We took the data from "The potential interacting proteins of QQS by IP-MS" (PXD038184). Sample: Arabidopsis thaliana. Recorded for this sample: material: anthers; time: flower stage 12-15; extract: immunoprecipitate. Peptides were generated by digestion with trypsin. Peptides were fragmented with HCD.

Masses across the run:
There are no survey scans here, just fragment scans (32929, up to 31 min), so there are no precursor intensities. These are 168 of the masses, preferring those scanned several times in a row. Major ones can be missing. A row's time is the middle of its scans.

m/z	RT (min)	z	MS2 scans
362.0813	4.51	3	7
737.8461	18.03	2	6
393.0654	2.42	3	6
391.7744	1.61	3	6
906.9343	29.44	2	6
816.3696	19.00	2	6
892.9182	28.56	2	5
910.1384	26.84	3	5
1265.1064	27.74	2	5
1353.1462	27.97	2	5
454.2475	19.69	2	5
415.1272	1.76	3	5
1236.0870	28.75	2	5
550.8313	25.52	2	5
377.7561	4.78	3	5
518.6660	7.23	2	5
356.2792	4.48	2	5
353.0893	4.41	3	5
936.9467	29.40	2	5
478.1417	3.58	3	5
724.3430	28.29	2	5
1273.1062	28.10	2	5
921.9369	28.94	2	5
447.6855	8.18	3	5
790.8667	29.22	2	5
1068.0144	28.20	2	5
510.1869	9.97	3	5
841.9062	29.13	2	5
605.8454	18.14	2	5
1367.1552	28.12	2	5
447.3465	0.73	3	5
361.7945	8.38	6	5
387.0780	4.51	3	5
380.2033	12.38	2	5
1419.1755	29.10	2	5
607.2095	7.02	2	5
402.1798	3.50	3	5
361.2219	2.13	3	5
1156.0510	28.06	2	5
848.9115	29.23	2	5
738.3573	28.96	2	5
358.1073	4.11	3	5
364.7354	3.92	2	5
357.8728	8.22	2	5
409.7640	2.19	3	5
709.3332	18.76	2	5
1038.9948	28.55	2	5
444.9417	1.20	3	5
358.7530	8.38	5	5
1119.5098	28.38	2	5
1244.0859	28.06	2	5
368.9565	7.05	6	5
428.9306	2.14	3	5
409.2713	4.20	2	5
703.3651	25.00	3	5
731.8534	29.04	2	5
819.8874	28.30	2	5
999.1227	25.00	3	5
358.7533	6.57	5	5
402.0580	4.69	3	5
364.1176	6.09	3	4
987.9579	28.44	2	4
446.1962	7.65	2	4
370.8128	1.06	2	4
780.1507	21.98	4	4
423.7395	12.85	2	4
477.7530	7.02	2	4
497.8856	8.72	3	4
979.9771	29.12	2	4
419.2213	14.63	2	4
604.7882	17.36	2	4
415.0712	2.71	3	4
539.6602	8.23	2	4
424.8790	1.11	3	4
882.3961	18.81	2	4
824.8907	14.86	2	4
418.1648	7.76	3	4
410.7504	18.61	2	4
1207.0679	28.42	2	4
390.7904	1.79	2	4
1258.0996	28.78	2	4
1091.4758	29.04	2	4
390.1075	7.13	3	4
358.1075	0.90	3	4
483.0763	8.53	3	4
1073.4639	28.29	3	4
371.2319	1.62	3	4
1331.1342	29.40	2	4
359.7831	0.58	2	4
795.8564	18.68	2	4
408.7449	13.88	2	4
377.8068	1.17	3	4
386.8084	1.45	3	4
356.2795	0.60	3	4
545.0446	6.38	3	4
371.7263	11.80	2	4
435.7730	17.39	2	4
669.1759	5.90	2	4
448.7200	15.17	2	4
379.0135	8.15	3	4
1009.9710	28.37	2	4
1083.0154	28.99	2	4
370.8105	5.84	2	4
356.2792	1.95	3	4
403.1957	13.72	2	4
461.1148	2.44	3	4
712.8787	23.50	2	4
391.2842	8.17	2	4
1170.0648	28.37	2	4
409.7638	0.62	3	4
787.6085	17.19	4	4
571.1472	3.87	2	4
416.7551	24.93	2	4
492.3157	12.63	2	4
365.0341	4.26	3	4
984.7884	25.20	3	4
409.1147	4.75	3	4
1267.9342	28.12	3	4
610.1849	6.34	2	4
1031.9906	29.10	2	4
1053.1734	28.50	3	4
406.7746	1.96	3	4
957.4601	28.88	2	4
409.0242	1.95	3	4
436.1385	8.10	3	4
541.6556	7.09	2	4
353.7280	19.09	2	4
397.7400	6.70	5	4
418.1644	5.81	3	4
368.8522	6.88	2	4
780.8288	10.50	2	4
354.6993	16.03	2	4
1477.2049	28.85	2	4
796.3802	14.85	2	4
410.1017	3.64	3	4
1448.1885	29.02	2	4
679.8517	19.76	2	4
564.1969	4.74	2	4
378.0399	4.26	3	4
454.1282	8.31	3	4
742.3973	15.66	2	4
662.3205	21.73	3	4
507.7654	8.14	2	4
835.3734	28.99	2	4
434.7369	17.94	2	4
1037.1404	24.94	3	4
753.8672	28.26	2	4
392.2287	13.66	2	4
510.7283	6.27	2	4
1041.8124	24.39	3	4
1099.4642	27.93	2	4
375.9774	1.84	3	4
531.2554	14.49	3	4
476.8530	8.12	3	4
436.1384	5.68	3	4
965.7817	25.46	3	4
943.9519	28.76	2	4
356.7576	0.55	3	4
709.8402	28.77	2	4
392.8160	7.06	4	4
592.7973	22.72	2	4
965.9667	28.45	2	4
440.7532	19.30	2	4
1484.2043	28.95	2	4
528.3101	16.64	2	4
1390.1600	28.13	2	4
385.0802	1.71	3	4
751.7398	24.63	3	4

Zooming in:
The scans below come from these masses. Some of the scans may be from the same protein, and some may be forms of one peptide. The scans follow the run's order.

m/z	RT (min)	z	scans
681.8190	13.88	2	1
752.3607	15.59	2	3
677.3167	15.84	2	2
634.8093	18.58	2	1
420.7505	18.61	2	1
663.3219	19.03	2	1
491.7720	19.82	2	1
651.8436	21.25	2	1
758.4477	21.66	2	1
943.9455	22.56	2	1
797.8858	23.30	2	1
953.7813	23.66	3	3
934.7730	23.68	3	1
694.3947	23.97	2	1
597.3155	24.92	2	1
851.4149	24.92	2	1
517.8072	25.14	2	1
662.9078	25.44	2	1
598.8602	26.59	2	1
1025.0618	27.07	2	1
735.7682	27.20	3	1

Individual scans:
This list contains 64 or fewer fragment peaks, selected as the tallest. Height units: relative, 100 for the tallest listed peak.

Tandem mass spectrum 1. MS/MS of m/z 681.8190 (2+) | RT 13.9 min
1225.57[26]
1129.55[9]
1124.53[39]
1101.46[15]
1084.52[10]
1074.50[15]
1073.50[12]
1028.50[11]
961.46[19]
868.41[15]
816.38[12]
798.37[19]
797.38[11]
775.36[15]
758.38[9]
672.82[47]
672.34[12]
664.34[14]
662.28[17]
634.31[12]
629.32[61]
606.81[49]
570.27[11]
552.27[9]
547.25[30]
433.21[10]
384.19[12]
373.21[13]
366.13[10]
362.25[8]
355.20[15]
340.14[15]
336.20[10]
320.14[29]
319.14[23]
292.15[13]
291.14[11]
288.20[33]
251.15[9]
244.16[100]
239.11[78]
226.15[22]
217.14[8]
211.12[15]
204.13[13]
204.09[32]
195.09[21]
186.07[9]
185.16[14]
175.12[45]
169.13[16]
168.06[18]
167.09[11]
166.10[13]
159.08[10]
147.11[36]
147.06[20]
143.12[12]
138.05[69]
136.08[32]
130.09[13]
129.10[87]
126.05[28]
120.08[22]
Proposed sequence: HTYSVIDC(pam)EPK, fairly confident
From: Gb|AAD26879.1 (Q9FG63)
Matched peaks:
1225.57[26] = y10+
1129.55[9] = ?
1124.53[39] = y9+
1101.46[15] = b9-H2O+
1084.52[10] = ?
1074.50[15] = ?
1073.50[12] = ?
1028.50[11] = ?
961.46[19] = y8+
868.41[15] = ?
816.38[12] = b7+
798.37[19] = b7-H2O+
797.38[11] = ?
775.36[15] = y6+
758.38[9] = ?
672.82[47] = parent-H2O++
672.34[12] = ?
664.34[14] = ?
662.28[17] = y5+
634.31[12] = ?
629.32[61] = ?
606.81[49] = ?
570.27[11] = b5-H2O+
552.27[9] = ?
547.25[30] = y4+
433.21[10] = ?
384.19[12] = ?
373.21[13] = y3+
366.13[10] = ?
362.25[8] = ?
355.20[15] = y3-H2O+
340.14[15] = ?
336.20[10] = ?
320.14[29] = ?
319.14[23] = ?
292.15[13] = ?
291.14[11] = ?
288.20[33] = ?
251.15[9] = ?
244.16[100] = y2+
239.11[78] = b2+
226.15[22] = y2-H2O+
217.14[8] = ?
211.12[15] = a2+
204.13[13] = ?
204.09[32] = ?
195.09[21] = ?
186.07[9] = ?
185.16[14] = ?
175.12[45] = ?
169.13[16] = ?
168.06[18] = ?
167.09[11] = ?
166.10[13] = ?
159.08[10] = ?
147.11[36] = y1+
147.06[20] = ?
143.12[12] = ?
138.05[69] = ?
136.08[32] = Y immonium
130.09[13] = y1-NH3+
129.10[87] = y1-H2O+
126.05[28] = ?
120.08[22] = ?

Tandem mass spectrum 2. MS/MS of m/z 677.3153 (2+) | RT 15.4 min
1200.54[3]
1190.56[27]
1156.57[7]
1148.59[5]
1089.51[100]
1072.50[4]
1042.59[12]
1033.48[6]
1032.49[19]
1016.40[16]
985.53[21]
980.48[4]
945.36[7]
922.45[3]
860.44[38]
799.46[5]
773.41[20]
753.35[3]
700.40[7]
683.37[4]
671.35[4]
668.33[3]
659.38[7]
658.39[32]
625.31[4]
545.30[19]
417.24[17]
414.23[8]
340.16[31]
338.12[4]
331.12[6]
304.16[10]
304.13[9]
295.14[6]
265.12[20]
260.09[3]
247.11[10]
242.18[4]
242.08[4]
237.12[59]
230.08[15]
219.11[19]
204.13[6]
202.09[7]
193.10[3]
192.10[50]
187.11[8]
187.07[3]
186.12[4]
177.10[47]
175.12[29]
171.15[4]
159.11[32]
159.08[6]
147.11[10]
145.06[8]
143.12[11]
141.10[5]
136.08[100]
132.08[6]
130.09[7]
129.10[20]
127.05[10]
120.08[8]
Proposed sequence: YTGD(cam)SDLQLER, fairly confident
From: Tubulin beta-3 chain (TUBB3, Q9ASR0)
Matched peaks:
1200.54[3] = ?
1190.56[27] = y10+
1156.57[7] = ?
1148.59[5] = ?
1089.51[100] = y9+
1072.50[4] = y9-NH3+
1042.59[12] = ?
1033.48[6] = ?
1032.49[19] = y8+
1016.40[16] = ?
985.53[21] = ?
980.48[4] = ?
945.36[7] = ?
922.45[3] = ?
860.44[38] = y7+
799.46[5] = ?
773.41[20] = y6+
753.35[3] = ?
700.40[7] = ?
683.37[4] = ?
671.35[4] = ?
668.33[3] = ?
659.38[7] = ?
658.39[32] = y5+
625.31[4] = ?
545.30[19] = y4+
417.24[17] = y3+
414.23[8] = ?
340.16[31] = ?
338.12[4] = ?
331.12[6] = int. TGD(cam)
304.16[10] = y2+
304.13[9] = b3-H2O+
295.14[6] = ?
265.12[20] = b2+
260.09[3] = int. D(cam)S
247.11[10] = b2-H2O+
242.18[4] = ?
242.08[4] = int. D(cam)S-H2O
237.12[59] = a2+
230.08[15] = int. GD(cam)
219.11[19] = ?
204.13[6] = ?
202.09[7] = ?
193.10[3] = ?
192.10[50] = ?
187.11[8] = ?
187.07[3] = ?
186.12[4] = ?
177.10[47] = ?
175.12[29] = y1+
171.15[4] = ?
159.11[32] = ?
159.08[6] = int. TG
147.11[10] = ?
145.06[8] = ?
143.12[11] = ?
141.10[5] = ?
136.08[100] = Y immonium
132.08[6] = ?
130.09[7] = ?
129.10[20] = ?
127.05[10] = ?
120.08[8] = ?

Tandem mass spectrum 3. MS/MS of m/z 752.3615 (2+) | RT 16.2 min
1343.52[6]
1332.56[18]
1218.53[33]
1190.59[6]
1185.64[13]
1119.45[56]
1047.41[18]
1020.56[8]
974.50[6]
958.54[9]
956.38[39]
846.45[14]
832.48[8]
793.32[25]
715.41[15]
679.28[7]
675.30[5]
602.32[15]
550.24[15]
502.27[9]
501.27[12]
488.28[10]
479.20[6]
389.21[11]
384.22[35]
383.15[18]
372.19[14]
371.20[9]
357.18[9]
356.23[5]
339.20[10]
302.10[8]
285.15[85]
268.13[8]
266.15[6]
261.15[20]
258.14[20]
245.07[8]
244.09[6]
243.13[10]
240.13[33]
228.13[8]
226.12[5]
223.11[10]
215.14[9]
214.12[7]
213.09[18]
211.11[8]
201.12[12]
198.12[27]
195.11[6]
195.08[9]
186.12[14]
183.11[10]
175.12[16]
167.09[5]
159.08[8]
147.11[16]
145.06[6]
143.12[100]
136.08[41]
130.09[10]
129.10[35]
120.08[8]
Proposed sequence: EVD(cam)EQMINVQNK, doubtful or EVD(cam)EQMLNVQNK, doubtful or E(cam)VDEQMINVQNK, doubtful or (cam)-EVDEQMINVQNK, doubtful
From: Tubulin beta-3 chain (TUBB3, Q9ASR0) (or a close relative), if the peptide is right
Matched peaks under the best match:
1343.52[6] = ?
1332.56[18] = ?
1218.53[33] = ?
1190.59[6] = ?
1185.64[13] = ?
1119.45[56] = ?
1047.41[18] = ?
1020.56[8] = ?
974.50[6] = y8+
958.54[9] = ?
956.38[39] = ?
846.45[14] = y7+
832.48[8] = ?
793.32[25] = ?
715.41[15] = y6+
679.28[7] = ?
675.30[5] = ?
602.32[15] = y5+
550.24[15] = ?
502.27[9] = ?
501.27[12] = ?
488.28[10] = y4+
479.20[6] = ?
389.21[11] = y3+
384.22[35] = ?
383.15[18] = b3-H2O+
372.19[14] = y3-NH3+
371.20[9] = y3-H2O+
357.18[9] = ?
356.23[5] = ?
339.20[10] = ?
302.10[8] = ?
285.15[85] = ?
268.13[8] = ?
266.15[6] = ?
261.15[20] = y2+
258.14[20] = ?
245.07[8] = ?
244.09[6] = ?
243.13[10] = ?
240.13[33] = ?
228.13[8] = ?
226.12[5] = ?
223.11[10] = ?
215.14[9] = ?
214.12[7] = ?
213.09[18] = ?
211.11[8] = b2-H2O+
201.12[12] = a2+
198.12[27] = ?
195.11[6] = ?
195.08[9] = ?
186.12[14] = ?
183.11[10] = ?
175.12[16] = ?
167.09[5] = ?
159.08[8] = ?
147.11[16] = y1+
145.06[6] = ?
143.12[100] = ?
136.08[41] = ?
130.09[10] = y1-NH3+
129.10[35] = y1-H2O+
120.08[8] = ?

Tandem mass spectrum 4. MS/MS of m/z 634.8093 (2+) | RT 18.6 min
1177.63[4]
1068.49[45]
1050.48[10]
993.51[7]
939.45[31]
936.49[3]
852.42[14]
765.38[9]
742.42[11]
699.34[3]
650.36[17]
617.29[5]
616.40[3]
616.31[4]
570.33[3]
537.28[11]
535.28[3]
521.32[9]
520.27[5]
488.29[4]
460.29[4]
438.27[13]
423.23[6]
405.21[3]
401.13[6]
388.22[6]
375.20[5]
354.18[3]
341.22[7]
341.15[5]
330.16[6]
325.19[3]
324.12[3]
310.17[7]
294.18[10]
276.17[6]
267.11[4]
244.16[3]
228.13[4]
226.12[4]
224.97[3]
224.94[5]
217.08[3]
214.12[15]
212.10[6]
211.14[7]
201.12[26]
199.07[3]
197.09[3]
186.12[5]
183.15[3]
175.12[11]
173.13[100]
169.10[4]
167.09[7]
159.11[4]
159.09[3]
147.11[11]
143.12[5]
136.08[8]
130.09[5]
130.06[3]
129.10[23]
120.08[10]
Proposed sequence: SIESSDLNFTR, confident
From: Gb|AAD26879.1 (Q9FG63)
Matched peaks:
1177.63[4] = ?
1068.49[45] = y9+
1050.48[10] = y9-H2O+
993.51[7] = ?
939.45[31] = y8+
936.49[3] = ?
852.42[14] = y7+
765.38[9] = y6+
742.42[11] = ?
699.34[3] = ?
650.36[17] = y5+
617.29[5] = ?
616.40[3] = ?
616.31[4] = ?
570.33[3] = ?
537.28[11] = y4+
535.28[3] = ?
521.32[9] = ?
520.27[5] = ?
488.29[4] = ?
460.29[4] = ?
438.27[13] = ?
423.23[6] = y3+
405.21[3] = ?
401.13[6] = ?
388.22[6] = ?
375.20[5] = int. LNF
354.18[3] = ?
341.22[7] = ?
341.15[5] = ?
330.16[6] = b3+
325.19[3] = ?
324.12[3] = ?
310.17[7] = ?
294.18[10] = ?
276.17[6] = y2+
267.11[4] = ?
244.16[3] = ?
228.13[4] = int. LN
226.12[4] = ?
224.97[3] = ?
224.94[5] = ?
217.08[3] = int. ES
214.12[15] = ?
212.10[6] = ?
211.14[7] = ?
201.12[26] = b2+
199.07[3] = int. ES-H2O
197.09[3] = ?
186.12[5] = ?
183.15[3] = ?
175.12[11] = y1+
173.13[100] = a2+
169.10[4] = ?
167.09[7] = ?
159.11[4] = ?
159.09[3] = ?
147.11[11] = ?
143.12[5] = ?
136.08[8] = ?
130.09[5] = ?
130.06[3] = ?
129.10[23] = ?
120.08[10] = F immonium

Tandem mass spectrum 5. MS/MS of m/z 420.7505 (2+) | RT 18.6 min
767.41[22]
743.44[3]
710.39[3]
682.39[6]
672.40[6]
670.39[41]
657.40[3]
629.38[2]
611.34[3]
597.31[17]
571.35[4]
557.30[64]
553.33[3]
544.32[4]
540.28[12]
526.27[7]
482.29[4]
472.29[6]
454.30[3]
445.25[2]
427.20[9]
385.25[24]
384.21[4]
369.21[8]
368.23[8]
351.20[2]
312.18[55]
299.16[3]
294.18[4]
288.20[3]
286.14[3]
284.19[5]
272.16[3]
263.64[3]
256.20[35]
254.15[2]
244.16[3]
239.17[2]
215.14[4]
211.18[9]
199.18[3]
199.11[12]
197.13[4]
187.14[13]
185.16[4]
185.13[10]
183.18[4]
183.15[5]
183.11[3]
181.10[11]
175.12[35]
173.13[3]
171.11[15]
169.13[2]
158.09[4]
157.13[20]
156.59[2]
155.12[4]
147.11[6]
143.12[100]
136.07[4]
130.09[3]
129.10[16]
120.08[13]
Proposed sequence: APSLSPIR, fairly confident
From: Flavin-containing monooxygenase FMO GS-OX-like 4 (At1g62600, Q94BV5) (or a close relative)
Matched peaks:
767.41[22] = ?
743.44[3] = ?
710.39[3] = ?
682.39[6] = ?
672.40[6] = y6+
670.39[41] = ?
657.40[3] = ?
629.38[2] = ?
611.34[3] = ?
597.31[17] = ?
571.35[4] = ?
557.30[64] = ?
553.33[3] = ?
544.32[4] = ?
540.28[12] = ?
526.27[7] = ?
482.29[4] = ?
472.29[6] = y4+
454.30[3] = ?
445.25[2] = ?
427.20[9] = ?
385.25[24] = y3+
384.21[4] = ?
369.21[8] = b4+
368.23[8] = y3-NH3+
351.20[2] = b4-H2O+
312.18[55] = ?
299.16[3] = ?
294.18[4] = ?
288.20[3] = y2+
286.14[3] = ?
284.19[5] = ?
272.16[3] = ?
263.64[3] = ?
256.20[35] = ?
254.15[2] = ?
244.16[3] = ?
239.17[2] = ?
215.14[4] = ?
211.18[9] = ?
199.18[3] = ?
199.11[12] = ?
197.13[4] = ?
187.14[13] = ?
185.16[4] = ?
185.13[10] = ?
183.18[4] = ?
183.15[5] = ?
183.11[3] = ?
181.10[11] = ?
175.12[35] = y1+
173.13[3] = ?
171.11[15] = ?
169.13[2] = ?
158.09[4] = y1-NH3+
157.13[20] = ?
156.59[2] = ?
155.12[4] = ?
147.11[6] = ?
143.12[100] = ?
136.07[4] = ?
130.09[3] = ?
129.10[16] = ?
120.08[13] = ?
Probable second peptide in the scan: LAPTIGIAVDHR, 3+, precursor 421.58. Ions: b2+ (185.13); y2+ (312.18); y3+ (427.20); y4+ (526.27); b6+ (553.33); y5+ (597.31); y6+ (710.39); y7+ (767.41)

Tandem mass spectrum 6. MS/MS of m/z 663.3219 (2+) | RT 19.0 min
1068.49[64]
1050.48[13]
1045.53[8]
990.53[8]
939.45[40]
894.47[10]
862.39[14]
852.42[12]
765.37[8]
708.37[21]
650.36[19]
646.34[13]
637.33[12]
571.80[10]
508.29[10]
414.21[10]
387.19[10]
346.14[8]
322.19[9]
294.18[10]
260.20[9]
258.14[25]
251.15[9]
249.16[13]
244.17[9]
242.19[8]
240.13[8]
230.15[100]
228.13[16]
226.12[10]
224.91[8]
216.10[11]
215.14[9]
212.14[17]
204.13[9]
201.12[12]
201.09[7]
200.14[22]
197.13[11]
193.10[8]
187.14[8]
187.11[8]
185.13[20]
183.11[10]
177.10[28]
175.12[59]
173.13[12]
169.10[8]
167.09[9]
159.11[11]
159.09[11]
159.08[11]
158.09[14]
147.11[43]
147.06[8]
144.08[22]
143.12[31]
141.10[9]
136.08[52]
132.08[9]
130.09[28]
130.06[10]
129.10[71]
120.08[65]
Relative to scan 4, this peptide measures about 57.03 Da heavier. The peaks in common include that scan's y1+, y5+, y6+, y7+, y8+ and y9+. Moved by the same mass: scan 4's b2+ to 258.14, b3+ to 387.19.
Proposed sequence: (cam)-SIESSDLNFTR, leaning
From: Gb|AAD26879.1 (Q9FG63), if the peptide is right
Matched peaks:
1068.49[64] = y9+
1050.48[13] = b9+
1045.53[8] = ?
990.53[8] = ?
939.45[40] = y8+
894.47[10] = ?
862.39[14] = ?
852.42[12] = y7+
765.37[8] = y6+
708.37[21] = ?
650.36[19] = y5+
646.34[13] = ?
637.33[12] = ?
571.80[10] = ?
508.29[10] = ?
414.21[10] = ?
387.19[10] = b3+
346.14[8] = ?
322.19[9] = ?
294.18[10] = ?
260.20[9] = ?
258.14[25] = b2+
251.15[9] = ?
249.16[13] = ?
244.17[9] = ?
242.19[8] = ?
240.13[8] = b2-H2O+
230.15[100] = a2+
228.13[16] = ?
226.12[10] = ?
224.91[8] = ?
216.10[11] = ?
215.14[9] = ?
212.14[17] = ?
204.13[9] = ?
201.12[12] = ?
201.09[7] = ?
200.14[22] = ?
197.13[11] = ?
193.10[8] = ?
187.14[8] = ?
187.11[8] = ?
185.13[20] = ?
183.11[10] = ?
177.10[28] = ?
175.12[59] = y1+
173.13[12] = ?
169.10[8] = ?
167.09[9] = ?
159.11[11] = ?
159.09[11] = ?
159.08[11] = ?
158.09[14] = y1-NH3+
147.11[43] = ?
147.06[8] = ?
144.08[22] = ?
143.12[31] = ?
141.10[9] = ?
136.08[52] = ?
132.08[9] = ?
130.09[28] = ?
130.06[10] = ?
129.10[71] = ?
120.08[65] = F immonium

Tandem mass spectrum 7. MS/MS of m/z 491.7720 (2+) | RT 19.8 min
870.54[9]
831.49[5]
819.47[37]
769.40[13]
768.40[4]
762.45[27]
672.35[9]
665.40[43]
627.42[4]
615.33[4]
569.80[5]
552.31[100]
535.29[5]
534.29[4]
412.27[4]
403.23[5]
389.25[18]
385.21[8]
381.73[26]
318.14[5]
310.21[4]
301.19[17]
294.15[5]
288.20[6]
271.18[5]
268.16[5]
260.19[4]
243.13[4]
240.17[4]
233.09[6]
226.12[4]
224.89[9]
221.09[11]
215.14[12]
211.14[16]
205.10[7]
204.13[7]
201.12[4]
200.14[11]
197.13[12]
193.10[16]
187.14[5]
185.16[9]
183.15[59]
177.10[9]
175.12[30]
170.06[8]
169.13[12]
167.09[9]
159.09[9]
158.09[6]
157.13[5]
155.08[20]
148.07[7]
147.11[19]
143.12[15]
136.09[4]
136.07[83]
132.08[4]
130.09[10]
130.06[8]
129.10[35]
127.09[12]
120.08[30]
Proposed sequence: YGPIYTLR, confident
From: CYP77A6 (AXX17_At3g10390, A0A384LHU4)
Matched peaks:
870.54[9] = ?
831.49[5] = ?
819.47[37] = y7+
769.40[13] = ?
768.40[4] = ?
762.45[27] = y6+
672.35[9] = ?
665.40[43] = y5+
627.42[4] = ?
615.33[4] = ?
569.80[5] = ?
552.31[100] = y4+
535.29[5] = ?
534.29[4] = y4-H2O+
412.27[4] = ?
403.23[5] = ?
389.25[18] = y3+
385.21[8] = ?
381.73[26] = y6++
318.14[5] = b3+
310.21[4] = ?
301.19[17] = ?
294.15[5] = ?
288.20[6] = y2+
271.18[5] = y2-NH3+
268.16[5] = int. GPI
260.19[4] = ?
243.13[4] = ?
240.17[4] = ?
233.09[6] = ?
226.12[4] = ?
224.89[9] = ?
221.09[11] = b2+
215.14[12] = int. TL
211.14[16] = int. PI
205.10[7] = ?
204.13[7] = ?
201.12[4] = ?
200.14[11] = ?
197.13[12] = int. TL-H2O
193.10[16] = a2+
187.14[5] = int. TL-CO
185.16[9] = ?
183.15[59] = int. PI-CO
177.10[9] = ?
175.12[30] = y1+
170.06[8] = ?
169.13[12] = ?
167.09[9] = ?
159.09[9] = ?
158.09[6] = y1-NH3+
157.13[5] = ?
155.08[20] = int. GP
148.07[7] = ?
147.11[19] = ?
143.12[15] = ?
136.09[4] = ?
136.07[83] = Y immonium
132.08[4] = ?
130.09[10] = ?
130.06[8] = ?
129.10[35] = ?
127.09[12] = int. GP-CO
120.08[30] = ?

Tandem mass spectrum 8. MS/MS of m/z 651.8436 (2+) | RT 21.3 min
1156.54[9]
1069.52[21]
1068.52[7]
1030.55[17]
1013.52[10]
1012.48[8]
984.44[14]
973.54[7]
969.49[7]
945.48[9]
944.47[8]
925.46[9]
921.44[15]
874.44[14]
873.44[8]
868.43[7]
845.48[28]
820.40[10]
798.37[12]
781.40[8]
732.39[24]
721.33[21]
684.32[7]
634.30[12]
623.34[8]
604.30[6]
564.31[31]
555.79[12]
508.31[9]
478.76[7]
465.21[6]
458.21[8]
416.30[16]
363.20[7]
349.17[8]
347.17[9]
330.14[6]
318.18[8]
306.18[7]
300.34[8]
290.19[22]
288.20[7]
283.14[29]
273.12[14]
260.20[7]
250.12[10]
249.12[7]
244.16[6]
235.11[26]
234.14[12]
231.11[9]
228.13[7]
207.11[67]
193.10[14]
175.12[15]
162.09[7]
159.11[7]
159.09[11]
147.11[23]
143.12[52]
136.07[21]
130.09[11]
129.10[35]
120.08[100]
Proposed sequence: (fo)-FPGQLNSDLRK, leaning
From: Tubulin beta-3 chain (TUBB3, Q9ASR0) (or a close relative), if the peptide is right
Matched peaks:
1156.54[9] = ?
1069.52[21] = ?
1068.52[7] = ?
1030.55[17] = y9+
1013.52[10] = y9-NH3+
1012.48[8] = ?
984.44[14] = ?
973.54[7] = y8+
969.49[7] = ?
945.48[9] = ?
944.47[8] = ?
925.46[9] = ?
921.44[15] = ?
874.44[14] = ?
873.44[8] = ?
868.43[7] = ?
845.48[28] = y7+
820.40[10] = ?
798.37[12] = ?
781.40[8] = ?
732.39[24] = y6+
721.33[21] = ?
684.32[7] = ?
634.30[12] = ?
623.34[8] = ?
604.30[6] = ?
564.31[31] = y10++
555.79[12] = y10-NH3++
508.31[9] = ?
478.76[7] = y8-NH3++
465.21[6] = ?
458.21[8] = b4+
416.30[16] = y3+
363.20[7] = ?
349.17[8] = ?
347.17[9] = ?
330.14[6] = b3+
318.18[8] = ?
306.18[7] = ?
300.34[8] = ?
290.19[22] = ?
288.20[7] = ?
283.14[29] = int. PGQ
273.12[14] = b2+
260.20[7] = ?
250.12[10] = ?
249.12[7] = ?
244.16[6] = ?
235.11[26] = ?
234.14[12] = ?
231.11[9] = ?
228.13[7] = ?
207.11[67] = ?
193.10[14] = ?
175.12[15] = ?
162.09[7] = ?
159.11[7] = ?
159.09[11] = ?
147.11[23] = y1+
143.12[52] = ?
136.07[21] = ?
130.09[11] = y1-NH3+
129.10[35] = y1-H2O+
120.08[100] = F immonium

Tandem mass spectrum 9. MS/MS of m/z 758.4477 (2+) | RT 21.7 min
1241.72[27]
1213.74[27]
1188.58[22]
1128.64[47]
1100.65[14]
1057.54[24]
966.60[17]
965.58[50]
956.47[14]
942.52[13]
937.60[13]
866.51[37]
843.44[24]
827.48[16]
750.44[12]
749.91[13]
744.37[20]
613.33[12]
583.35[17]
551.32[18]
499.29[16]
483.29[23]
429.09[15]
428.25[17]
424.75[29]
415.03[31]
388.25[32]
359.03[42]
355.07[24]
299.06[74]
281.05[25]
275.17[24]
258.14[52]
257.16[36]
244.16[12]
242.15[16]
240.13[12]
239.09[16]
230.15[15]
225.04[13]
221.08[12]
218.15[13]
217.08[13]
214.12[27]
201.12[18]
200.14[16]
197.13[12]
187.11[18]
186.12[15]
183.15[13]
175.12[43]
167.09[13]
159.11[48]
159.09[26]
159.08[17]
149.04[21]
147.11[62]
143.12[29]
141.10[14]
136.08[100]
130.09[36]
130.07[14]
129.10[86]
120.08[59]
Proposed sequence: REAILPSVVYIQK, confident
From: Gb|AAD26879.1 (Q9FG63)
Matched peaks:
1241.72[27] = b11+
1213.74[27] = a11+
1188.58[22] = ?
1128.64[47] = b10+
1100.65[14] = a10+
1057.54[24] = ?
966.60[17] = ?
965.58[50] = b9+
956.47[14] = ?
942.52[13] = ?
937.60[13] = ?
866.51[37] = b8+
843.44[24] = ?
827.48[16] = ?
750.44[12] = ?
749.91[13] = ?
744.37[20] = ?
613.33[12] = ?
583.35[17] = b5+
551.32[18] = y4+
499.29[16] = ?
483.29[23] = b9++
429.09[15] = ?
428.25[17] = ?
424.75[29] = b8-H2O++
415.03[31] = ?
388.25[32] = y3+
359.03[42] = ?
355.07[24] = ?
299.06[74] = ?
281.05[25] = ?
275.17[24] = y2+
258.14[52] = y2-NH3+
257.16[36] = y2-H2O+
244.16[12] = ?
242.15[16] = ?
240.13[12] = ?
239.09[16] = ?
230.15[15] = ?
225.04[13] = ?
221.08[12] = ?
218.15[13] = ?
217.08[13] = ?
214.12[27] = ?
201.12[18] = ?
200.14[16] = ?
197.13[12] = ?
187.11[18] = ?
186.12[15] = ?
183.15[13] = ?
175.12[43] = ?
167.09[13] = ?
159.11[48] = ?
159.09[26] = ?
159.08[17] = ?
149.04[21] = ?
147.11[62] = y1+
143.12[29] = ?
141.10[14] = ?
136.08[100] = Y immonium
130.09[36] = y1-NH3+
130.07[14] = ?
129.10[86] = y1-H2O+
120.08[59] = ?

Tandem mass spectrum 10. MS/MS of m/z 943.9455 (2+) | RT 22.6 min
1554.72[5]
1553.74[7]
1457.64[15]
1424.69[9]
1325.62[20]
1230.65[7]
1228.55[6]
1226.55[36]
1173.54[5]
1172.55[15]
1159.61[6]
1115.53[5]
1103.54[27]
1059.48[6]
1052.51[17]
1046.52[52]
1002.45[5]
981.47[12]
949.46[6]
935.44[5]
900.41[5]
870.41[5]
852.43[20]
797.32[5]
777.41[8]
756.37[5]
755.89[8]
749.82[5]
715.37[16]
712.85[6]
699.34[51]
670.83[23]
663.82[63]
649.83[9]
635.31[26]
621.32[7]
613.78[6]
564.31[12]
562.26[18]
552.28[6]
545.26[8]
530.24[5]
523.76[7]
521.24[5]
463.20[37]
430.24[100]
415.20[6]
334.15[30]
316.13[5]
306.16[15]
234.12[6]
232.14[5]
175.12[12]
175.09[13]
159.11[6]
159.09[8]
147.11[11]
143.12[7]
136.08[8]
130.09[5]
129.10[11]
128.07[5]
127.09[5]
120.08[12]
Proposed sequence: FWEVVC(pam)AEHGIDPTGR, fairly confident
From: Tubulin beta-3 chain (TUBB3, Q9ASR0)
Matched peaks:
1554.72[5] = ?
1553.74[7] = y14+
1457.64[15] = b12+
1424.69[9] = y13+
1325.62[20] = y12+
1230.65[7] = ?
1228.55[6] = ?
1226.55[36] = y11+
1173.54[5] = ?
1172.55[15] = ?
1159.61[6] = ?
1115.53[5] = ?
1103.54[27] = ?
1059.48[6] = ?
1052.51[17] = y10+
1046.52[52] = ?
1002.45[5] = ?
981.47[12] = y9+
949.46[6] = ?
935.44[5] = ?
900.41[5] = ?
870.41[5] = y15++
852.43[20] = y8+
797.32[5] = ?
777.41[8] = ?
756.37[5] = ?
755.89[8] = ?
749.82[5] = ?
715.37[16] = y7+
712.85[6] = y13++
699.34[51] = ?
670.83[23] = ?
663.82[63] = ?
649.83[9] = ?
635.31[26] = ?
621.32[7] = ?
613.78[6] = y11++
564.31[12] = ?
562.26[18] = b4+
552.28[6] = ?
545.26[8] = y5+
530.24[5] = ?
523.76[7] = ?
521.24[5] = ?
463.20[37] = b3+
430.24[100] = y4+
415.20[6] = int. WEV
334.15[30] = b2+
316.13[5] = int. WE
306.16[15] = a2+
234.12[6] = ?
232.14[5] = y2+
175.12[12] = y1+
175.09[13] = ?
159.11[6] = ?
159.09[8] = W immonium
147.11[11] = ?
143.12[7] = ?
136.08[8] = ?
130.09[5] = ?
129.10[11] = ?
128.07[5] = ?
127.09[5] = ?
120.08[12] = F immonium

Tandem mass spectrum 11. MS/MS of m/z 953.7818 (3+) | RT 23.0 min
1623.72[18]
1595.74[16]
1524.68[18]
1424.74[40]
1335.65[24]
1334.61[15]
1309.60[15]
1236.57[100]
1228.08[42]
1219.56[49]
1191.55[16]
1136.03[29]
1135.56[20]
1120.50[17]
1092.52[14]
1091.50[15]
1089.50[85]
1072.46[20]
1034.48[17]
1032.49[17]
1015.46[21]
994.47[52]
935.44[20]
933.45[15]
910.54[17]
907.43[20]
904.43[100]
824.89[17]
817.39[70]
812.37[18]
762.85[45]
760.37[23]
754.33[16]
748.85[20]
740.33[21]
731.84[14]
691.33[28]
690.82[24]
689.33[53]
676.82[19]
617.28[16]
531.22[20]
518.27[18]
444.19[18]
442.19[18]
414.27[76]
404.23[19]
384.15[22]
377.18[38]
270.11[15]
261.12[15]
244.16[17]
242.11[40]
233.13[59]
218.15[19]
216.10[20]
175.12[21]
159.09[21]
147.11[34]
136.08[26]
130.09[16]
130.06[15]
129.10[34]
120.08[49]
Proposed sequence: SGPYGQTFRPD(cam)NFVFGQSGAGNNWAK, leaning
From: Tubulin beta-3 chain (TUBB3, Q9ASR0), if the peptide is right
Matched peaks:
1623.72[18] = ?
1595.74[16] = ?
1524.68[18] = b13+
1424.74[40] = ?
1335.65[24] = y13+
1334.61[15] = ?
1309.60[15] = y23++
1236.57[100] = y12+
1228.08[42] = y22++
1219.56[49] = y12-NH3+
1191.55[16] = ?
1136.03[29] = ?
1135.56[20] = ?
1120.50[17] = ?
1092.52[14] = ?
1091.50[15] = ?
1089.50[85] = y11+
1072.46[20] = y11-NH3+
1034.48[17] = ?
1032.49[17] = y10+
1015.46[21] = y10-NH3+
994.47[52] = b9+
935.44[20] = ?
933.45[15] = ?
910.54[17] = ?
907.43[20] = ?
904.43[100] = y9+
824.89[17] = ?
817.39[70] = y8+
812.37[18] = b14++
762.85[45] = b13++
760.37[23] = y7+
754.33[16] = b13-NH3++
748.85[20] = ?
740.33[21] = ?
731.84[14] = ?
691.33[28] = ?
690.82[24] = ?
689.33[53] = y6+
676.82[19] = ?
617.28[16] = ?
531.22[20] = int. PD(cam)NF
518.27[18] = y4+
444.19[18] = b5-H2O+
442.19[18] = ?
414.27[76] = ?
404.23[19] = y3+
384.15[22] = int. PD(cam)N
377.18[38] = int. QTF
270.11[15] = int. PD(cam)
261.12[15] = int. PY
244.16[17] = ?
242.11[40] = b3+
233.13[59] = int. PY-CO
218.15[19] = y2+
216.10[20] = int. QS
175.12[21] = ?
159.09[21] = W immonium
147.11[34] = y1+
136.08[26] = Y immonium
130.09[16] = y1-NH3+
130.06[15] = ?
129.10[34] = y1-H2O+
120.08[49] = F immonium

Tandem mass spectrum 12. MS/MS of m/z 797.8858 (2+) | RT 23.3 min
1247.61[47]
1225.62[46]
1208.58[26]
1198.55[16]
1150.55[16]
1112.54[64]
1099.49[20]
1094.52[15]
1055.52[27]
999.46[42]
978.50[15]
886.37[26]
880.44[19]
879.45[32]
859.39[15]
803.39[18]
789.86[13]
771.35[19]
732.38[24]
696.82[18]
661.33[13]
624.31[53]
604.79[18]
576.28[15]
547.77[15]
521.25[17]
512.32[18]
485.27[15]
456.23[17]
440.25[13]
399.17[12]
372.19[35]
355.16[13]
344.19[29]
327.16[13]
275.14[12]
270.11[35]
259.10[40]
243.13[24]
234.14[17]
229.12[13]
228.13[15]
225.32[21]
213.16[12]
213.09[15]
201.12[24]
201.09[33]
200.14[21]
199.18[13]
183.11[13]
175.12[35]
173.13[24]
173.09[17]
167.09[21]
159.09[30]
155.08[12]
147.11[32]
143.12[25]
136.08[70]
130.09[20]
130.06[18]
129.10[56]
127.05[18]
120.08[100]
Proposed sequence: EAFPGDVFYLH(cam)SR, leaning
From: ATP synthase subunit alpha, mitochondrial (ATPA, P92549), if the peptide is right
Matched peaks:
1247.61[47] = y10+
1225.62[46] = ?
1208.58[26] = ?
1198.55[16] = ?
1150.55[16] = y9+
1112.54[64] = ?
1099.49[20] = ?
1094.52[15] = ?
1055.52[27] = ?
999.46[42] = ?
978.50[15] = y7+
886.37[26] = ?
880.44[19] = ?
879.45[32] = y6+
859.39[15] = ?
803.39[18] = ?
789.86[13] = ?
771.35[19] = ?
732.38[24] = y5+
696.82[18] = ?
661.33[13] = ?
624.31[53] = y10++
604.79[18] = ?
576.28[15] = ?
547.77[15] = ?
521.25[17] = ?
512.32[18] = ?
485.27[15] = ?
456.23[17] = y3+
440.25[13] = ?
399.17[12] = ?
372.19[35] = ?
355.16[13] = ?
344.19[29] = ?
327.16[13] = ?
275.14[12] = ?
270.11[35] = int. PGD
259.10[40] = ?
243.13[24] = ?
234.14[17] = ?
229.12[13] = ?
228.13[15] = ?
225.32[21] = ?
213.16[12] = ?
213.09[15] = ?
201.12[24] = ?
201.09[33] = b2+
200.14[21] = ?
199.18[13] = ?
183.11[13] = ?
175.12[35] = y1+
173.13[24] = ?
173.09[17] = a2+
167.09[21] = ?
159.09[30] = ?
155.08[12] = ?
147.11[32] = ?
143.12[25] = ?
136.08[70] = Y immonium
130.09[20] = ?
130.06[18] = ?
129.10[56] = ?
127.05[18] = ?
120.08[100] = F immonium

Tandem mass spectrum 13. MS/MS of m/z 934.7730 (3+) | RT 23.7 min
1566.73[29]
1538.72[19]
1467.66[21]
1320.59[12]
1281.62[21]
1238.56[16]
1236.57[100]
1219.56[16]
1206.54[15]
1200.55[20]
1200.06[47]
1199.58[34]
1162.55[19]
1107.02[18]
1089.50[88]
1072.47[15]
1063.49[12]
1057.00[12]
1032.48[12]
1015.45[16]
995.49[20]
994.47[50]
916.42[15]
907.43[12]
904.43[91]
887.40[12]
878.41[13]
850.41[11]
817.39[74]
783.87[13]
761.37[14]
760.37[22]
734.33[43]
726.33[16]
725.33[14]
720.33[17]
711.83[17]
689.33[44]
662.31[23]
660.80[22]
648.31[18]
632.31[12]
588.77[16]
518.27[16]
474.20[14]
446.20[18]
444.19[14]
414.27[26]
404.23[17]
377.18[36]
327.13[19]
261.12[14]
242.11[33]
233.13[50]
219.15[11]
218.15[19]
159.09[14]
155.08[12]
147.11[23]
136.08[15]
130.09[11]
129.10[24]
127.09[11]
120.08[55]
Proposed sequence: SGPYGQTFRPDNFVFGQSGAGNNWAK, confident
From: Tubulin beta-3 chain (TUBB3, Q9ASR0)
Matched peaks:
1566.73[29] = b14+
1538.72[19] = ?
1467.66[21] = b13+
1320.59[12] = b12+
1281.62[21] = ?
1238.56[16] = ?
1236.57[100] = y12+
1219.56[16] = ?
1206.54[15] = b11+
1200.55[20] = ?
1200.06[47] = ?
1199.58[34] = ?
1162.55[19] = y21-NH3++
1107.02[18] = y20++
1089.50[88] = y11+
1072.47[15] = y11-NH3+
1063.49[12] = ?
1057.00[12] = ?
1032.48[12] = y10+
1015.45[16] = y10-NH3+
995.49[20] = ?
994.47[50] = b9+
916.42[15] = ?
907.43[12] = ?
904.43[91] = y9+
887.40[12] = y9-NH3+
878.41[13] = ?
850.41[11] = ?
817.39[74] = y8+
783.87[13] = b14++
761.37[14] = ?
760.37[22] = y7+
734.33[43] = b13++
726.33[16] = ?
725.33[14] = b13-H2O++
720.33[17] = int. PDNFVF
711.83[17] = ?
689.33[44] = y6+
662.31[23] = ?
660.80[22] = b12++
648.31[18] = ?
632.31[12] = y5+
588.77[16] = ?
518.27[16] = y4+
474.20[14] = int. PDNF
446.20[18] = int. PYGQ
444.19[14] = b5-H2O+
414.27[26] = ?
404.23[17] = y3+
377.18[36] = int. QTF
327.13[19] = int. PDN
261.12[14] = int. PY
242.11[33] = b3+
233.13[50] = int. PY-CO
219.15[11] = ?
218.15[19] = y2+
159.09[14] = W immonium
155.08[12] = int. GP
147.11[23] = y1+
136.08[15] = Y immonium
130.09[11] = y1-NH3+
129.10[24] = y1-H2O+
127.09[11] = int. GP-CO
120.08[55] = F immonium

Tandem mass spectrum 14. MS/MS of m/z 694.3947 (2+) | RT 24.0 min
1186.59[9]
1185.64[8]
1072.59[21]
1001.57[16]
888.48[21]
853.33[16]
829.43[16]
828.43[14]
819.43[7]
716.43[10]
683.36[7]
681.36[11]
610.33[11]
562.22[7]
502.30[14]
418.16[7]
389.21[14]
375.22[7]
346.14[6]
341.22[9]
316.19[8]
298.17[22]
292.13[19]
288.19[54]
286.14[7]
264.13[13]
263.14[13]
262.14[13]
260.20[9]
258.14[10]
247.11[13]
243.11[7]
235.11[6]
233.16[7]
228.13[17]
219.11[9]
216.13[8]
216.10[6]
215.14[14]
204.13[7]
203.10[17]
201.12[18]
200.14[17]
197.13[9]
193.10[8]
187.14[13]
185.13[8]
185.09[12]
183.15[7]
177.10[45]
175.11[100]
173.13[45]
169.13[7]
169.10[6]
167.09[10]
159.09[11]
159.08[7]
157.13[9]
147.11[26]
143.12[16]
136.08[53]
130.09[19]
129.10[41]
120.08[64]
Proposed sequence: TTIAID(cam)TILNQK, fairly confident
From: ATP synthase subunit alpha, mitochondrial (ATPA, P92549)
Matched peaks:
1186.59[9] = ?
1185.64[8] = ?
1072.59[21] = y9+
1001.57[16] = y8+
888.48[21] = y7+
853.33[16] = ?
829.43[16] = ?
828.43[14] = ?
819.43[7] = ?
716.43[10] = y6+
683.36[7] = ?
681.36[11] = ?
610.33[11] = ?
562.22[7] = ?
502.30[14] = y4+
418.16[7] = ?
389.21[14] = y3+
375.22[7] = ?
346.14[6] = ?
341.22[9] = int. ILN
316.19[8] = b3+
298.17[22] = b3-H2O+
292.13[19] = ?
288.19[54] = a3+
286.14[7] = ?
264.13[13] = ?
263.14[13] = ?
262.14[13] = ?
260.20[9] = ?
258.14[10] = y2-NH3+
247.11[13] = ?
243.11[7] = ?
235.11[6] = ?
233.16[7] = ?
228.13[17] = ?
219.11[9] = ?
216.13[8] = ?
216.10[6] = ?
215.14[14] = ?
204.13[7] = ?
203.10[17] = b2+
201.12[18] = ?
200.14[17] = ?
197.13[9] = ?
193.10[8] = ?
187.14[13] = ?
185.13[8] = ?
185.09[12] = b2-H2O+
183.15[7] = ?
177.10[45] = ?
175.11[100] = a2+
173.13[45] = ?
169.13[7] = ?
169.10[6] = ?
167.09[10] = ?
159.09[11] = ?
159.08[7] = ?
157.13[9] = ?
147.11[26] = y1+
143.12[16] = ?
136.08[53] = ?
130.09[19] = y1-NH3+
129.10[41] = y1-H2O+
120.08[64] = ?

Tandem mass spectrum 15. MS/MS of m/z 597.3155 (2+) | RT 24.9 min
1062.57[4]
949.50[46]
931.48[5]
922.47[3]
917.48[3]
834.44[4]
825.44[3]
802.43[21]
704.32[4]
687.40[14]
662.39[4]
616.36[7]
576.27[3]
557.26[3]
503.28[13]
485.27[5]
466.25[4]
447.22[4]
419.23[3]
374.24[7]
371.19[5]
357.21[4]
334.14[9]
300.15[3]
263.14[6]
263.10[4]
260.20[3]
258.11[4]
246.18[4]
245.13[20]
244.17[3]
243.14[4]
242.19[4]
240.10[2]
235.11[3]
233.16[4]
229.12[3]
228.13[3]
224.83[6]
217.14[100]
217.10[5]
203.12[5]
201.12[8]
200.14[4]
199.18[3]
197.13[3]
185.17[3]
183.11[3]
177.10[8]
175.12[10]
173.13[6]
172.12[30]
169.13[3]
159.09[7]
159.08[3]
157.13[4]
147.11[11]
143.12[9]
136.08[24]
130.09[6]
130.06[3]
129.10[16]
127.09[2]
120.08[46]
Proposed sequence: MIFDAIEQVK, confident
From: 2,3-bisphosphoglycerate-independent phosphoglycerate mutase 1 (PGM1, O04499)
Matched peaks:
1062.57[4] = y9+
949.50[46] = y8+
931.48[5] = y8-H2O+
922.47[3] = ?
917.48[3] = ?
834.44[4] = ?
825.44[3] = ?
802.43[21] = y7+
704.32[4] = ?
687.40[14] = y6+
662.39[4] = ?
616.36[7] = y5+
576.27[3] = ?
557.26[3] = ?
503.28[13] = y4+
485.27[5] = y4-H2O+
466.25[4] = y8-H2O++
447.22[4] = int. IFDA
419.23[3] = ?
374.24[7] = y3+
371.19[5] = ?
357.21[4] = y3-NH3+
334.14[9] = int. FDA
300.15[3] = int. DAI
263.14[6] = ?
263.10[4] = int. FD
260.20[3] = ?
258.11[4] = int. EQ
246.18[4] = y2+
245.13[20] = b2+
244.17[3] = ?
243.14[4] = ?
242.19[4] = ?
240.10[2] = int. EQ-H2O
235.11[3] = int. FD-CO
233.16[4] = ?
229.12[3] = ?
228.13[3] = int. QV
224.83[6] = ?
217.14[100] = a2+
217.10[5] = ?
203.12[5] = ?
201.12[8] = ?
200.14[4] = int. QV-CO
199.18[3] = ?
197.13[3] = ?
185.17[3] = ?
183.11[3] = ?
177.10[8] = ?
175.12[10] = ?
173.13[6] = ?
172.12[30] = ?
169.13[3] = ?
159.09[7] = ?
159.08[3] = ?
157.13[4] = ?
147.11[11] = y1+
143.12[9] = ?
136.08[24] = ?
130.09[6] = y1-NH3+
130.06[3] = ?
129.10[16] = y1-H2O+
127.09[2] = ?
120.08[46] = F immonium

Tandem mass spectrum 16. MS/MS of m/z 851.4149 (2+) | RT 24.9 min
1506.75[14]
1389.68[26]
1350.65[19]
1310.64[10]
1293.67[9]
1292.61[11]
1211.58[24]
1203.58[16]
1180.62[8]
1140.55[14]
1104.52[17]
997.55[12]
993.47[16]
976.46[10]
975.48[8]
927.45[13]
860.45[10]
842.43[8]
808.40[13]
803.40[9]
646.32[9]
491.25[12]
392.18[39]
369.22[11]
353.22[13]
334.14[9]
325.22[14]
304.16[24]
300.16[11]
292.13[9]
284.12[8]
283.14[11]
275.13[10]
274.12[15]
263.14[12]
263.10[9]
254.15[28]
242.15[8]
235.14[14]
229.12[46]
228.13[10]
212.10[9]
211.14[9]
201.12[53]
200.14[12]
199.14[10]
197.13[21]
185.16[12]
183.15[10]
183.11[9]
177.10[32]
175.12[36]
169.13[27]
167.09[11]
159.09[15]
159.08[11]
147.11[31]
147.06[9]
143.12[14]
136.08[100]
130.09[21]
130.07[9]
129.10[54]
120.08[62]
Proposed sequence: DIYVAFNAHDYFVK, confident
From: Isoamylase 3, chloroplastic (ISA3, Q9M0S5)
Matched peaks:
1506.75[14] = ?
1389.68[26] = ?
1350.65[19] = ?
1310.64[10] = y11+
1293.67[9] = ?
1292.61[11] = ?
1211.58[24] = y10+
1203.58[16] = ?
1180.62[8] = ?
1140.55[14] = y9+
1104.52[17] = ?
997.55[12] = ?
993.47[16] = y8+
976.46[10] = y8-NH3+
975.48[8] = y8-H2O+
927.45[13] = ?
860.45[10] = ?
842.43[8] = ?
808.40[13] = y6+
803.40[9] = ?
646.32[9] = ?
491.25[12] = b4+
392.18[39] = b3+
369.22[11] = ?
353.22[13] = ?
334.14[9] = ?
325.22[14] = ?
304.16[24] = ?
300.16[11] = ?
292.13[9] = ?
284.12[8] = ?
283.14[11] = ?
275.13[10] = ?
274.12[15] = ?
263.14[12] = ?
263.10[9] = ?
254.15[28] = ?
242.15[8] = ?
235.14[14] = ?
229.12[46] = b2+
228.13[10] = ?
212.10[9] = ?
211.14[9] = ?
201.12[53] = a2+
200.14[12] = ?
199.14[10] = ?
197.13[21] = ?
185.16[12] = ?
183.15[10] = ?
183.11[9] = ?
177.10[32] = ?
175.12[36] = ?
169.13[27] = ?
167.09[11] = ?
159.09[15] = ?
159.08[11] = ?
147.11[31] = y1+
147.06[9] = ?
143.12[14] = ?
136.08[100] = Y immonium
130.09[21] = y1-NH3+
130.07[9] = ?
129.10[54] = y1-H2O+
120.08[62] = F immonium

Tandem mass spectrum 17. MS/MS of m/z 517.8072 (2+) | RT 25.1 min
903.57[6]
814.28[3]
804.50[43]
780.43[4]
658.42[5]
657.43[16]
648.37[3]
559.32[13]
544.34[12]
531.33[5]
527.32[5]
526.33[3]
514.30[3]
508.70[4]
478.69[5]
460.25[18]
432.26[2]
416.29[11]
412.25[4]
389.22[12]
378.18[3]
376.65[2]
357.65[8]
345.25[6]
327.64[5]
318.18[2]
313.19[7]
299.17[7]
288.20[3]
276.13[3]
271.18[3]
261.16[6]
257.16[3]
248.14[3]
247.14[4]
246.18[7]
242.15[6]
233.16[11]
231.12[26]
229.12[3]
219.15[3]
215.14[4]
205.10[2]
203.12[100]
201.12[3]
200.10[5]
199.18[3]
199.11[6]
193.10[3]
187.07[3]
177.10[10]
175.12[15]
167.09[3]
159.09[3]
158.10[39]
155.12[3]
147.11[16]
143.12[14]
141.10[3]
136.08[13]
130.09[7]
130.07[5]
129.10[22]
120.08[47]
Proposed sequence: MVFLQAVVK, confident
From: CYP77A6 (AXX17_At3g10390, A0A384LHU4)
Matched peaks:
903.57[6] = y8+
814.28[3] = ?
804.50[43] = y7+
780.43[4] = ?
658.42[5] = ?
657.43[16] = y6+
648.37[3] = ?
559.32[13] = ?
544.34[12] = y5+
531.33[5] = ?
527.32[5] = y5-NH3+
526.33[3] = ?
514.30[3] = ?
508.70[4] = ?
478.69[5] = ?
460.25[18] = int. FLQA
432.26[2] = ?
416.29[11] = y4+
412.25[4] = int. LQAV
389.22[12] = int. FLQ
378.18[3] = b3+
376.65[2] = ?
357.65[8] = ?
345.25[6] = y3+
327.64[5] = ?
318.18[2] = ?
313.19[7] = int. LQA
299.17[7] = int. QAV
288.20[3] = ?
276.13[3] = ?
271.18[3] = ?
261.16[6] = int. FL
257.16[3] = ?
248.14[3] = ?
247.14[4] = int. VF
246.18[7] = y2+
242.15[6] = int. LQ
233.16[11] = int. FL-CO
231.12[26] = b2+
229.12[3] = ?
219.15[3] = int. VF-CO
215.14[4] = ?
205.10[2] = ?
203.12[100] = a2+
201.12[3] = ?
200.10[5] = int. QA
199.18[3] = ?
199.11[6] = ?
193.10[3] = ?
187.07[3] = ?
177.10[10] = ?
175.12[15] = ?
167.09[3] = ?
159.09[3] = ?
158.10[39] = ?
155.12[3] = ?
147.11[16] = y1+
143.12[14] = ?
141.10[3] = ?
136.08[13] = ?
130.09[7] = y1-NH3+
130.07[5] = ?
129.10[22] = y1-H2O+
120.08[47] = F immonium

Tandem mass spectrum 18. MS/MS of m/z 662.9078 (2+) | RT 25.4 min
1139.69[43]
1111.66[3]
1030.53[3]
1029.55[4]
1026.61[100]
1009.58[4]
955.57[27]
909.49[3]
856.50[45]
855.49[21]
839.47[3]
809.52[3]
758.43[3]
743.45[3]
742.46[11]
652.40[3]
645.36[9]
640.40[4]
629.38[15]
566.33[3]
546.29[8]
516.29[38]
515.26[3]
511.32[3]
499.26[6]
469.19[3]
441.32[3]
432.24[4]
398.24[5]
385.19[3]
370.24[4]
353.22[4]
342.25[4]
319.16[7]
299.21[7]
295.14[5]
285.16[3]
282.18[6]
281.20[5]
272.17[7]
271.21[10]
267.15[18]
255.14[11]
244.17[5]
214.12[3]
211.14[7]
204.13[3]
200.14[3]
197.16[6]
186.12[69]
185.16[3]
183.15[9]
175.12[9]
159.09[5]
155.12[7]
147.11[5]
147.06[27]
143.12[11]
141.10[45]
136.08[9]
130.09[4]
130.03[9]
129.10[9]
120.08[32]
Proposed sequence: (cam)-KLAVNLIPFPR, fairly confident
From: Tubulin beta-3 chain (TUBB3, Q9ASR0) (or a close relative)
Matched peaks:
1139.69[43] = y10+
1111.66[3] = ?
1030.53[3] = ?
1029.55[4] = ?
1026.61[100] = y9+
1009.58[4] = y9-NH3+
955.57[27] = y8+
909.49[3] = ?
856.50[45] = y7+
855.49[21] = ?
839.47[3] = y7-NH3+
809.52[3] = b7+
758.43[3] = ?
743.45[3] = ?
742.46[11] = y6+
652.40[3] = ?
645.36[9] = ?
640.40[4] = ?
629.38[15] = y5+
566.33[3] = b5-NH3+
546.29[8] = ?
516.29[38] = y4+
515.26[3] = ?
511.32[3] = ?
499.26[6] = y4-NH3+
469.19[3] = ?
441.32[3] = ?
432.24[4] = ?
398.24[5] = int. LAVN
385.19[3] = ?
370.24[4] = b3+
353.22[4] = b3-NH3+
342.25[4] = a3+
319.16[7] = ?
299.21[7] = b2+
295.14[5] = ?
285.16[3] = int. AVN
282.18[6] = b2-NH3+
281.20[5] = b2-H2O+
272.17[7] = y2+
271.21[10] = a2+
267.15[18] = ?
255.14[11] = y2-NH3+
244.17[5] = ?
214.12[3] = int. VN
211.14[7] = int. IP
204.13[3] = ?
200.14[3] = ?
197.16[6] = ?
186.12[69] = b1+
185.16[3] = ?
183.15[9] = int. IP-CO
175.12[9] = y1+
159.09[5] = ?
155.12[7] = ?
147.11[5] = ?
147.06[27] = ?
143.12[11] = ?
141.10[45] = ?
136.08[9] = ?
130.09[4] = ?
130.03[9] = ?
129.10[9] = ?
120.08[32] = F immonium

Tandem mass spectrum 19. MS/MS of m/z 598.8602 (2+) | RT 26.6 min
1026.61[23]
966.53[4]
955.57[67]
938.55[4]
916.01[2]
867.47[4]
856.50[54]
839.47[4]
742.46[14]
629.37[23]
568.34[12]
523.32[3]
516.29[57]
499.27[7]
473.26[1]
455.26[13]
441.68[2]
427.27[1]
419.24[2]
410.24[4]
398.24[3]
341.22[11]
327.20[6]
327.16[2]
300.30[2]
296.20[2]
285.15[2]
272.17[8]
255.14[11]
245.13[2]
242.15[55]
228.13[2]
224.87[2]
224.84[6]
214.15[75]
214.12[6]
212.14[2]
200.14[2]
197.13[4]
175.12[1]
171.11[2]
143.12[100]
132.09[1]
Against scan 18, the neutral mass is about 128.10 Da lighter. The peaks in common include that scan's y1+, y2+, y4+, y5+, y6+, y7+, y8+ and y9+. Moved by the same mass: that scan's b2+ to 171.11 (b1+ here), b3+ to 242.15 (b2+ here).
Proposed sequence: (cam)-LAVNLIPFPR, fairly confident
From: Tubulin beta-3 chain (TUBB3, Q9ASR0) (or a close relative)
Matched peaks:
1026.61[23] = y9+
966.53[4] = ?
955.57[67] = y8+
938.55[4] = y8-NH3+
916.01[2] = ?
867.47[4] = ?
856.50[54] = y7+
839.47[4] = y7-NH3+
742.46[14] = y6+
629.37[23] = y5+
568.34[12] = b5+
523.32[3] = ?
516.29[57] = y4+
499.27[7] = y4-NH3+
473.26[1] = ?
455.26[13] = b4+
441.68[2] = ?
427.27[1] = a4+
419.24[2] = y3+
410.24[4] = ?
398.24[3] = int. AVNL
341.22[11] = b3+
327.20[6] = int. VNL
327.16[2] = ?
300.30[2] = ?
296.20[2] = ?
285.15[2] = int. AVN
272.17[8] = y2+
255.14[11] = y2-NH3+
245.13[2] = int. PF
242.15[55] = b2+
228.13[2] = int. NL
224.87[2] = ?
224.84[6] = ?
214.15[75] = a2+
214.12[6] = int. VN
212.14[2] = ?
200.14[2] = int. NL-CO
197.13[4] = ?
175.12[1] = y1+
171.11[2] = b1+
143.12[100] = a1+
132.09[1] = ?

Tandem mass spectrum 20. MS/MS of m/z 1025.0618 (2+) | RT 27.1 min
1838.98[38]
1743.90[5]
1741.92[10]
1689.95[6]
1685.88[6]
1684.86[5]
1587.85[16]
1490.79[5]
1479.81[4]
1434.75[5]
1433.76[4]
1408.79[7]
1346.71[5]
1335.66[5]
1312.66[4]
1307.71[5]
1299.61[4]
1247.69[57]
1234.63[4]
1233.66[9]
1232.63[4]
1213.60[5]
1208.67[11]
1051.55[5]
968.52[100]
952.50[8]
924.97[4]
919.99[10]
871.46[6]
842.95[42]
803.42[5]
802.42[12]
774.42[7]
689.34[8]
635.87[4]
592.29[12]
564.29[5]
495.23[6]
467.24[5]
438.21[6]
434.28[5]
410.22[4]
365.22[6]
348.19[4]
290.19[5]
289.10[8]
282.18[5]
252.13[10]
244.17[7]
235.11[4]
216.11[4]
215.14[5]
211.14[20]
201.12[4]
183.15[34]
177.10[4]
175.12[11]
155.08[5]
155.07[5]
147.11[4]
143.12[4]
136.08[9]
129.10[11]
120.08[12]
Proposed sequence: LPPGPPGWPVVGNLFQFAR, confident
From: CYP77A6 (AXX17_At3g10390, A0A384LHU4)
Matched peaks:
1838.98[38] = y17+
1743.90[5] = ?
1741.92[10] = y16+
1689.95[6] = ?
1685.88[6] = ?
1684.86[5] = ?
1587.85[16] = y14+
1490.79[5] = y13+
1479.81[4] = ?
1434.75[5] = y12+ M+1
1433.76[4] = y12+
1408.79[7] = ?
1346.71[5] = ?
1335.66[5] = ?
1312.66[4] = ?
1307.71[5] = ?
1299.61[4] = ?
1247.69[57] = y11+
1234.63[4] = ?
1233.66[9] = ?
1232.63[4] = ?
1213.60[5] = ?
1208.67[11] = ?
1051.55[5] = ?
968.52[100] = y18++
952.50[8] = y8+
924.97[4] = ?
919.99[10] = y17++
871.46[6] = y16++
842.95[42] = y15++
803.42[5] = ?
802.42[12] = b8+
774.42[7] = a8+
689.34[8] = ?
635.87[4] = ?
592.29[12] = int. PGPPGW
564.29[5] = ?
495.23[6] = ?
467.24[5] = ?
438.21[6] = int. PPGW
434.28[5] = ?
410.22[4] = ?
365.22[6] = b4+
348.19[4] = ?
290.19[5] = b3-H2O+
289.10[8] = ?
282.18[5] = ?
252.13[10] = int. PPG
244.17[7] = ?
235.11[4] = ?
216.11[4] = ?
215.14[5] = ?
211.14[20] = b2+
201.12[4] = ?
183.15[34] = a2+
177.10[4] = ?
175.12[11] = y1+
155.08[5] = int. PG
155.07[5] = ?
147.11[4] = ?
143.12[4] = ?
136.08[9] = ?
129.10[11] = ?
120.08[12] = F immonium

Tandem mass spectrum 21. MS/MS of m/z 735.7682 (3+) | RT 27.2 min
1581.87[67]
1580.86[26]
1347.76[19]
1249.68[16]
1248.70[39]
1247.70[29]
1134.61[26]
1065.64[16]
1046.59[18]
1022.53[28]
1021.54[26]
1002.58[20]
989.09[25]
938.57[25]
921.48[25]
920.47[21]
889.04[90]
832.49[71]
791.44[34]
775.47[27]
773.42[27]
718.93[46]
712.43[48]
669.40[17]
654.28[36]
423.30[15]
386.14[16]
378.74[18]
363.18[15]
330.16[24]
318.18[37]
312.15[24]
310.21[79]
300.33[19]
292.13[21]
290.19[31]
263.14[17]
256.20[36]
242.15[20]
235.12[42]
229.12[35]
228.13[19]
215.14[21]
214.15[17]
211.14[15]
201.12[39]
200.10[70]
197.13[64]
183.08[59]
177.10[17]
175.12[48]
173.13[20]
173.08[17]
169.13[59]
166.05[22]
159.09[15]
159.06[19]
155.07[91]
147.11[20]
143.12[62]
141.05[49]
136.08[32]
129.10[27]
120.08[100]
Proposed sequence: LDTVLNIVLGALRDPELVVR, fairly confident
From: ARM repeat superfamily protein (IMB4, Q8W498)
Matched peaks:
1581.87[67] = ?
1580.86[26] = ?
1347.76[19] = ?
1249.68[16] = ?
1248.70[39] = ?
1247.70[29] = ?
1134.61[26] = ?
1065.64[16] = ?
1046.59[18] = ?
1022.53[28] = ?
1021.54[26] = ?
1002.58[20] = ?
989.09[25] = y18++
938.57[25] = y17++
921.48[25] = ?
920.47[21] = ?
889.04[90] = y16++
832.49[71] = y15++
791.44[34] = ?
775.47[27] = y14++
773.42[27] = ?
718.93[46] = y13++
712.43[48] = y6+
669.40[17] = y12++
654.28[36] = ?
423.30[15] = ?
386.14[16] = ?
378.74[18] = ?
363.18[15] = ?
330.16[24] = b3+
318.18[37] = ?
312.15[24] = b3-H2O+
310.21[79] = ?
300.33[19] = ?
292.13[21] = ?
290.19[31] = ?
263.14[17] = ?
256.20[36] = ?
242.15[20] = int. LGA
235.12[42] = ?
229.12[35] = b2+
228.13[19] = ?
215.14[21] = ?
214.15[17] = ?
211.14[15] = ?
201.12[39] = a2+
200.10[70] = ?
197.13[64] = ?
183.08[59] = ?
177.10[17] = ?
175.12[48] = y1+
173.13[20] = ?
173.08[17] = ?
169.13[59] = ?
166.05[22] = ?
159.09[15] = ?
159.06[19] = ?
155.07[91] = ?
147.11[20] = ?
143.12[62] = ?
141.05[49] = ?
136.08[32] = ?
129.10[27] = ?
120.08[100] = ?

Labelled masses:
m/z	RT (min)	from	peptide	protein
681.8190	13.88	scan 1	HTYSVIDC(pam)EPK	Gb|AAD26879.1 (Q9FG63)
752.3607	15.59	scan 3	EVD(cam)EQMINVQNK (only a guess)	TUBB3 (or a close relative), if the peptide is right
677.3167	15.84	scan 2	YTGD(cam)SDLQLER	TUBB3
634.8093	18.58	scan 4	SIESSDLNFTR	Gb|AAD26879.1 (Q9FG63)
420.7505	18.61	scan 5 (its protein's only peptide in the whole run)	APSLSPIR	At1g62600 (or a close relative) (rests on one peptide)
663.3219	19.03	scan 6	(cam)-SIESSDLNFTR (uncertain)	Gb|AAD26879.1 (Q9FG63), if the peptide is right
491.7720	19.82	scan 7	YGPIYTLR	CYP77A6 (A0A384LHU4)
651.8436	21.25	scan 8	(fo)-FPGQLNSDLRK (uncertain)	TUBB3 (or a close relative), if the peptide is right
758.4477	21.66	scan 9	REAILPSVVYIQK	Gb|AAD26879.1 (Q9FG63)
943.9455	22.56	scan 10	FWEVVC(pam)AEHGIDPTGR	TUBB3
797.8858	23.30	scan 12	EAFPGDVFYLH(cam)SR (uncertain)	ATPA, if the peptide is right
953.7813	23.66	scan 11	SGPYGQTFRPD(cam)NFVFGQSGAGNNWAK (uncertain)	TUBB3, if the peptide is right
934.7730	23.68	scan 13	SGPYGQTFRPDNFVFGQSGAGNNWAK	TUBB3
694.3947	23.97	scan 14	TTIAID(cam)TILNQK	ATPA
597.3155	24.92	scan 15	MIFDAIEQVK	PGM1
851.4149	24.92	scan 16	DIYVAFNAHDYFVK	ISA3
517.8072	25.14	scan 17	MVFLQAVVK	CYP77A6 (A0A384LHU4)
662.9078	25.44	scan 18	(cam)-KLAVNLIPFPR	TUBB3 (or a close relative)
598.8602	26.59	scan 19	(cam)-LAVNLIPFPR	TUBB3 (or a close relative)
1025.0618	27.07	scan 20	LPPGPPGWPVVGNLFQFAR	CYP77A6 (A0A384LHU4)
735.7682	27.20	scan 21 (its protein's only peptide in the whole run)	LDTVLNIVLGALRDPELVVR	IMB4 (rests on one peptide)

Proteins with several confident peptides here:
- Scans 1, 4 and 9: 3 peptides of Gb|AAD26879.1 (Q9FG63). These scans cover residues 69-79 and 107-130 of its 429 residues. Scan 6 may belong here too.
- Scans 2, 10, 13, 18 and 19: 5 peptides of Tubulin beta-3 chain (TUBB3, Q9ASR0). These scans cover residues 20-46, 78-103 and 252-262 of its 450 residues. 2 of the peptides could also come from a close relative. Scans 3, 8 and 11 may belong here too.
- Scans 7, 17 and 20: 3 peptides of CYP77A6 (AXX17_At3g10390, A0A384LHU4). These scans cover residues 43-61, 77-84 and 363-371 of its 513 residues.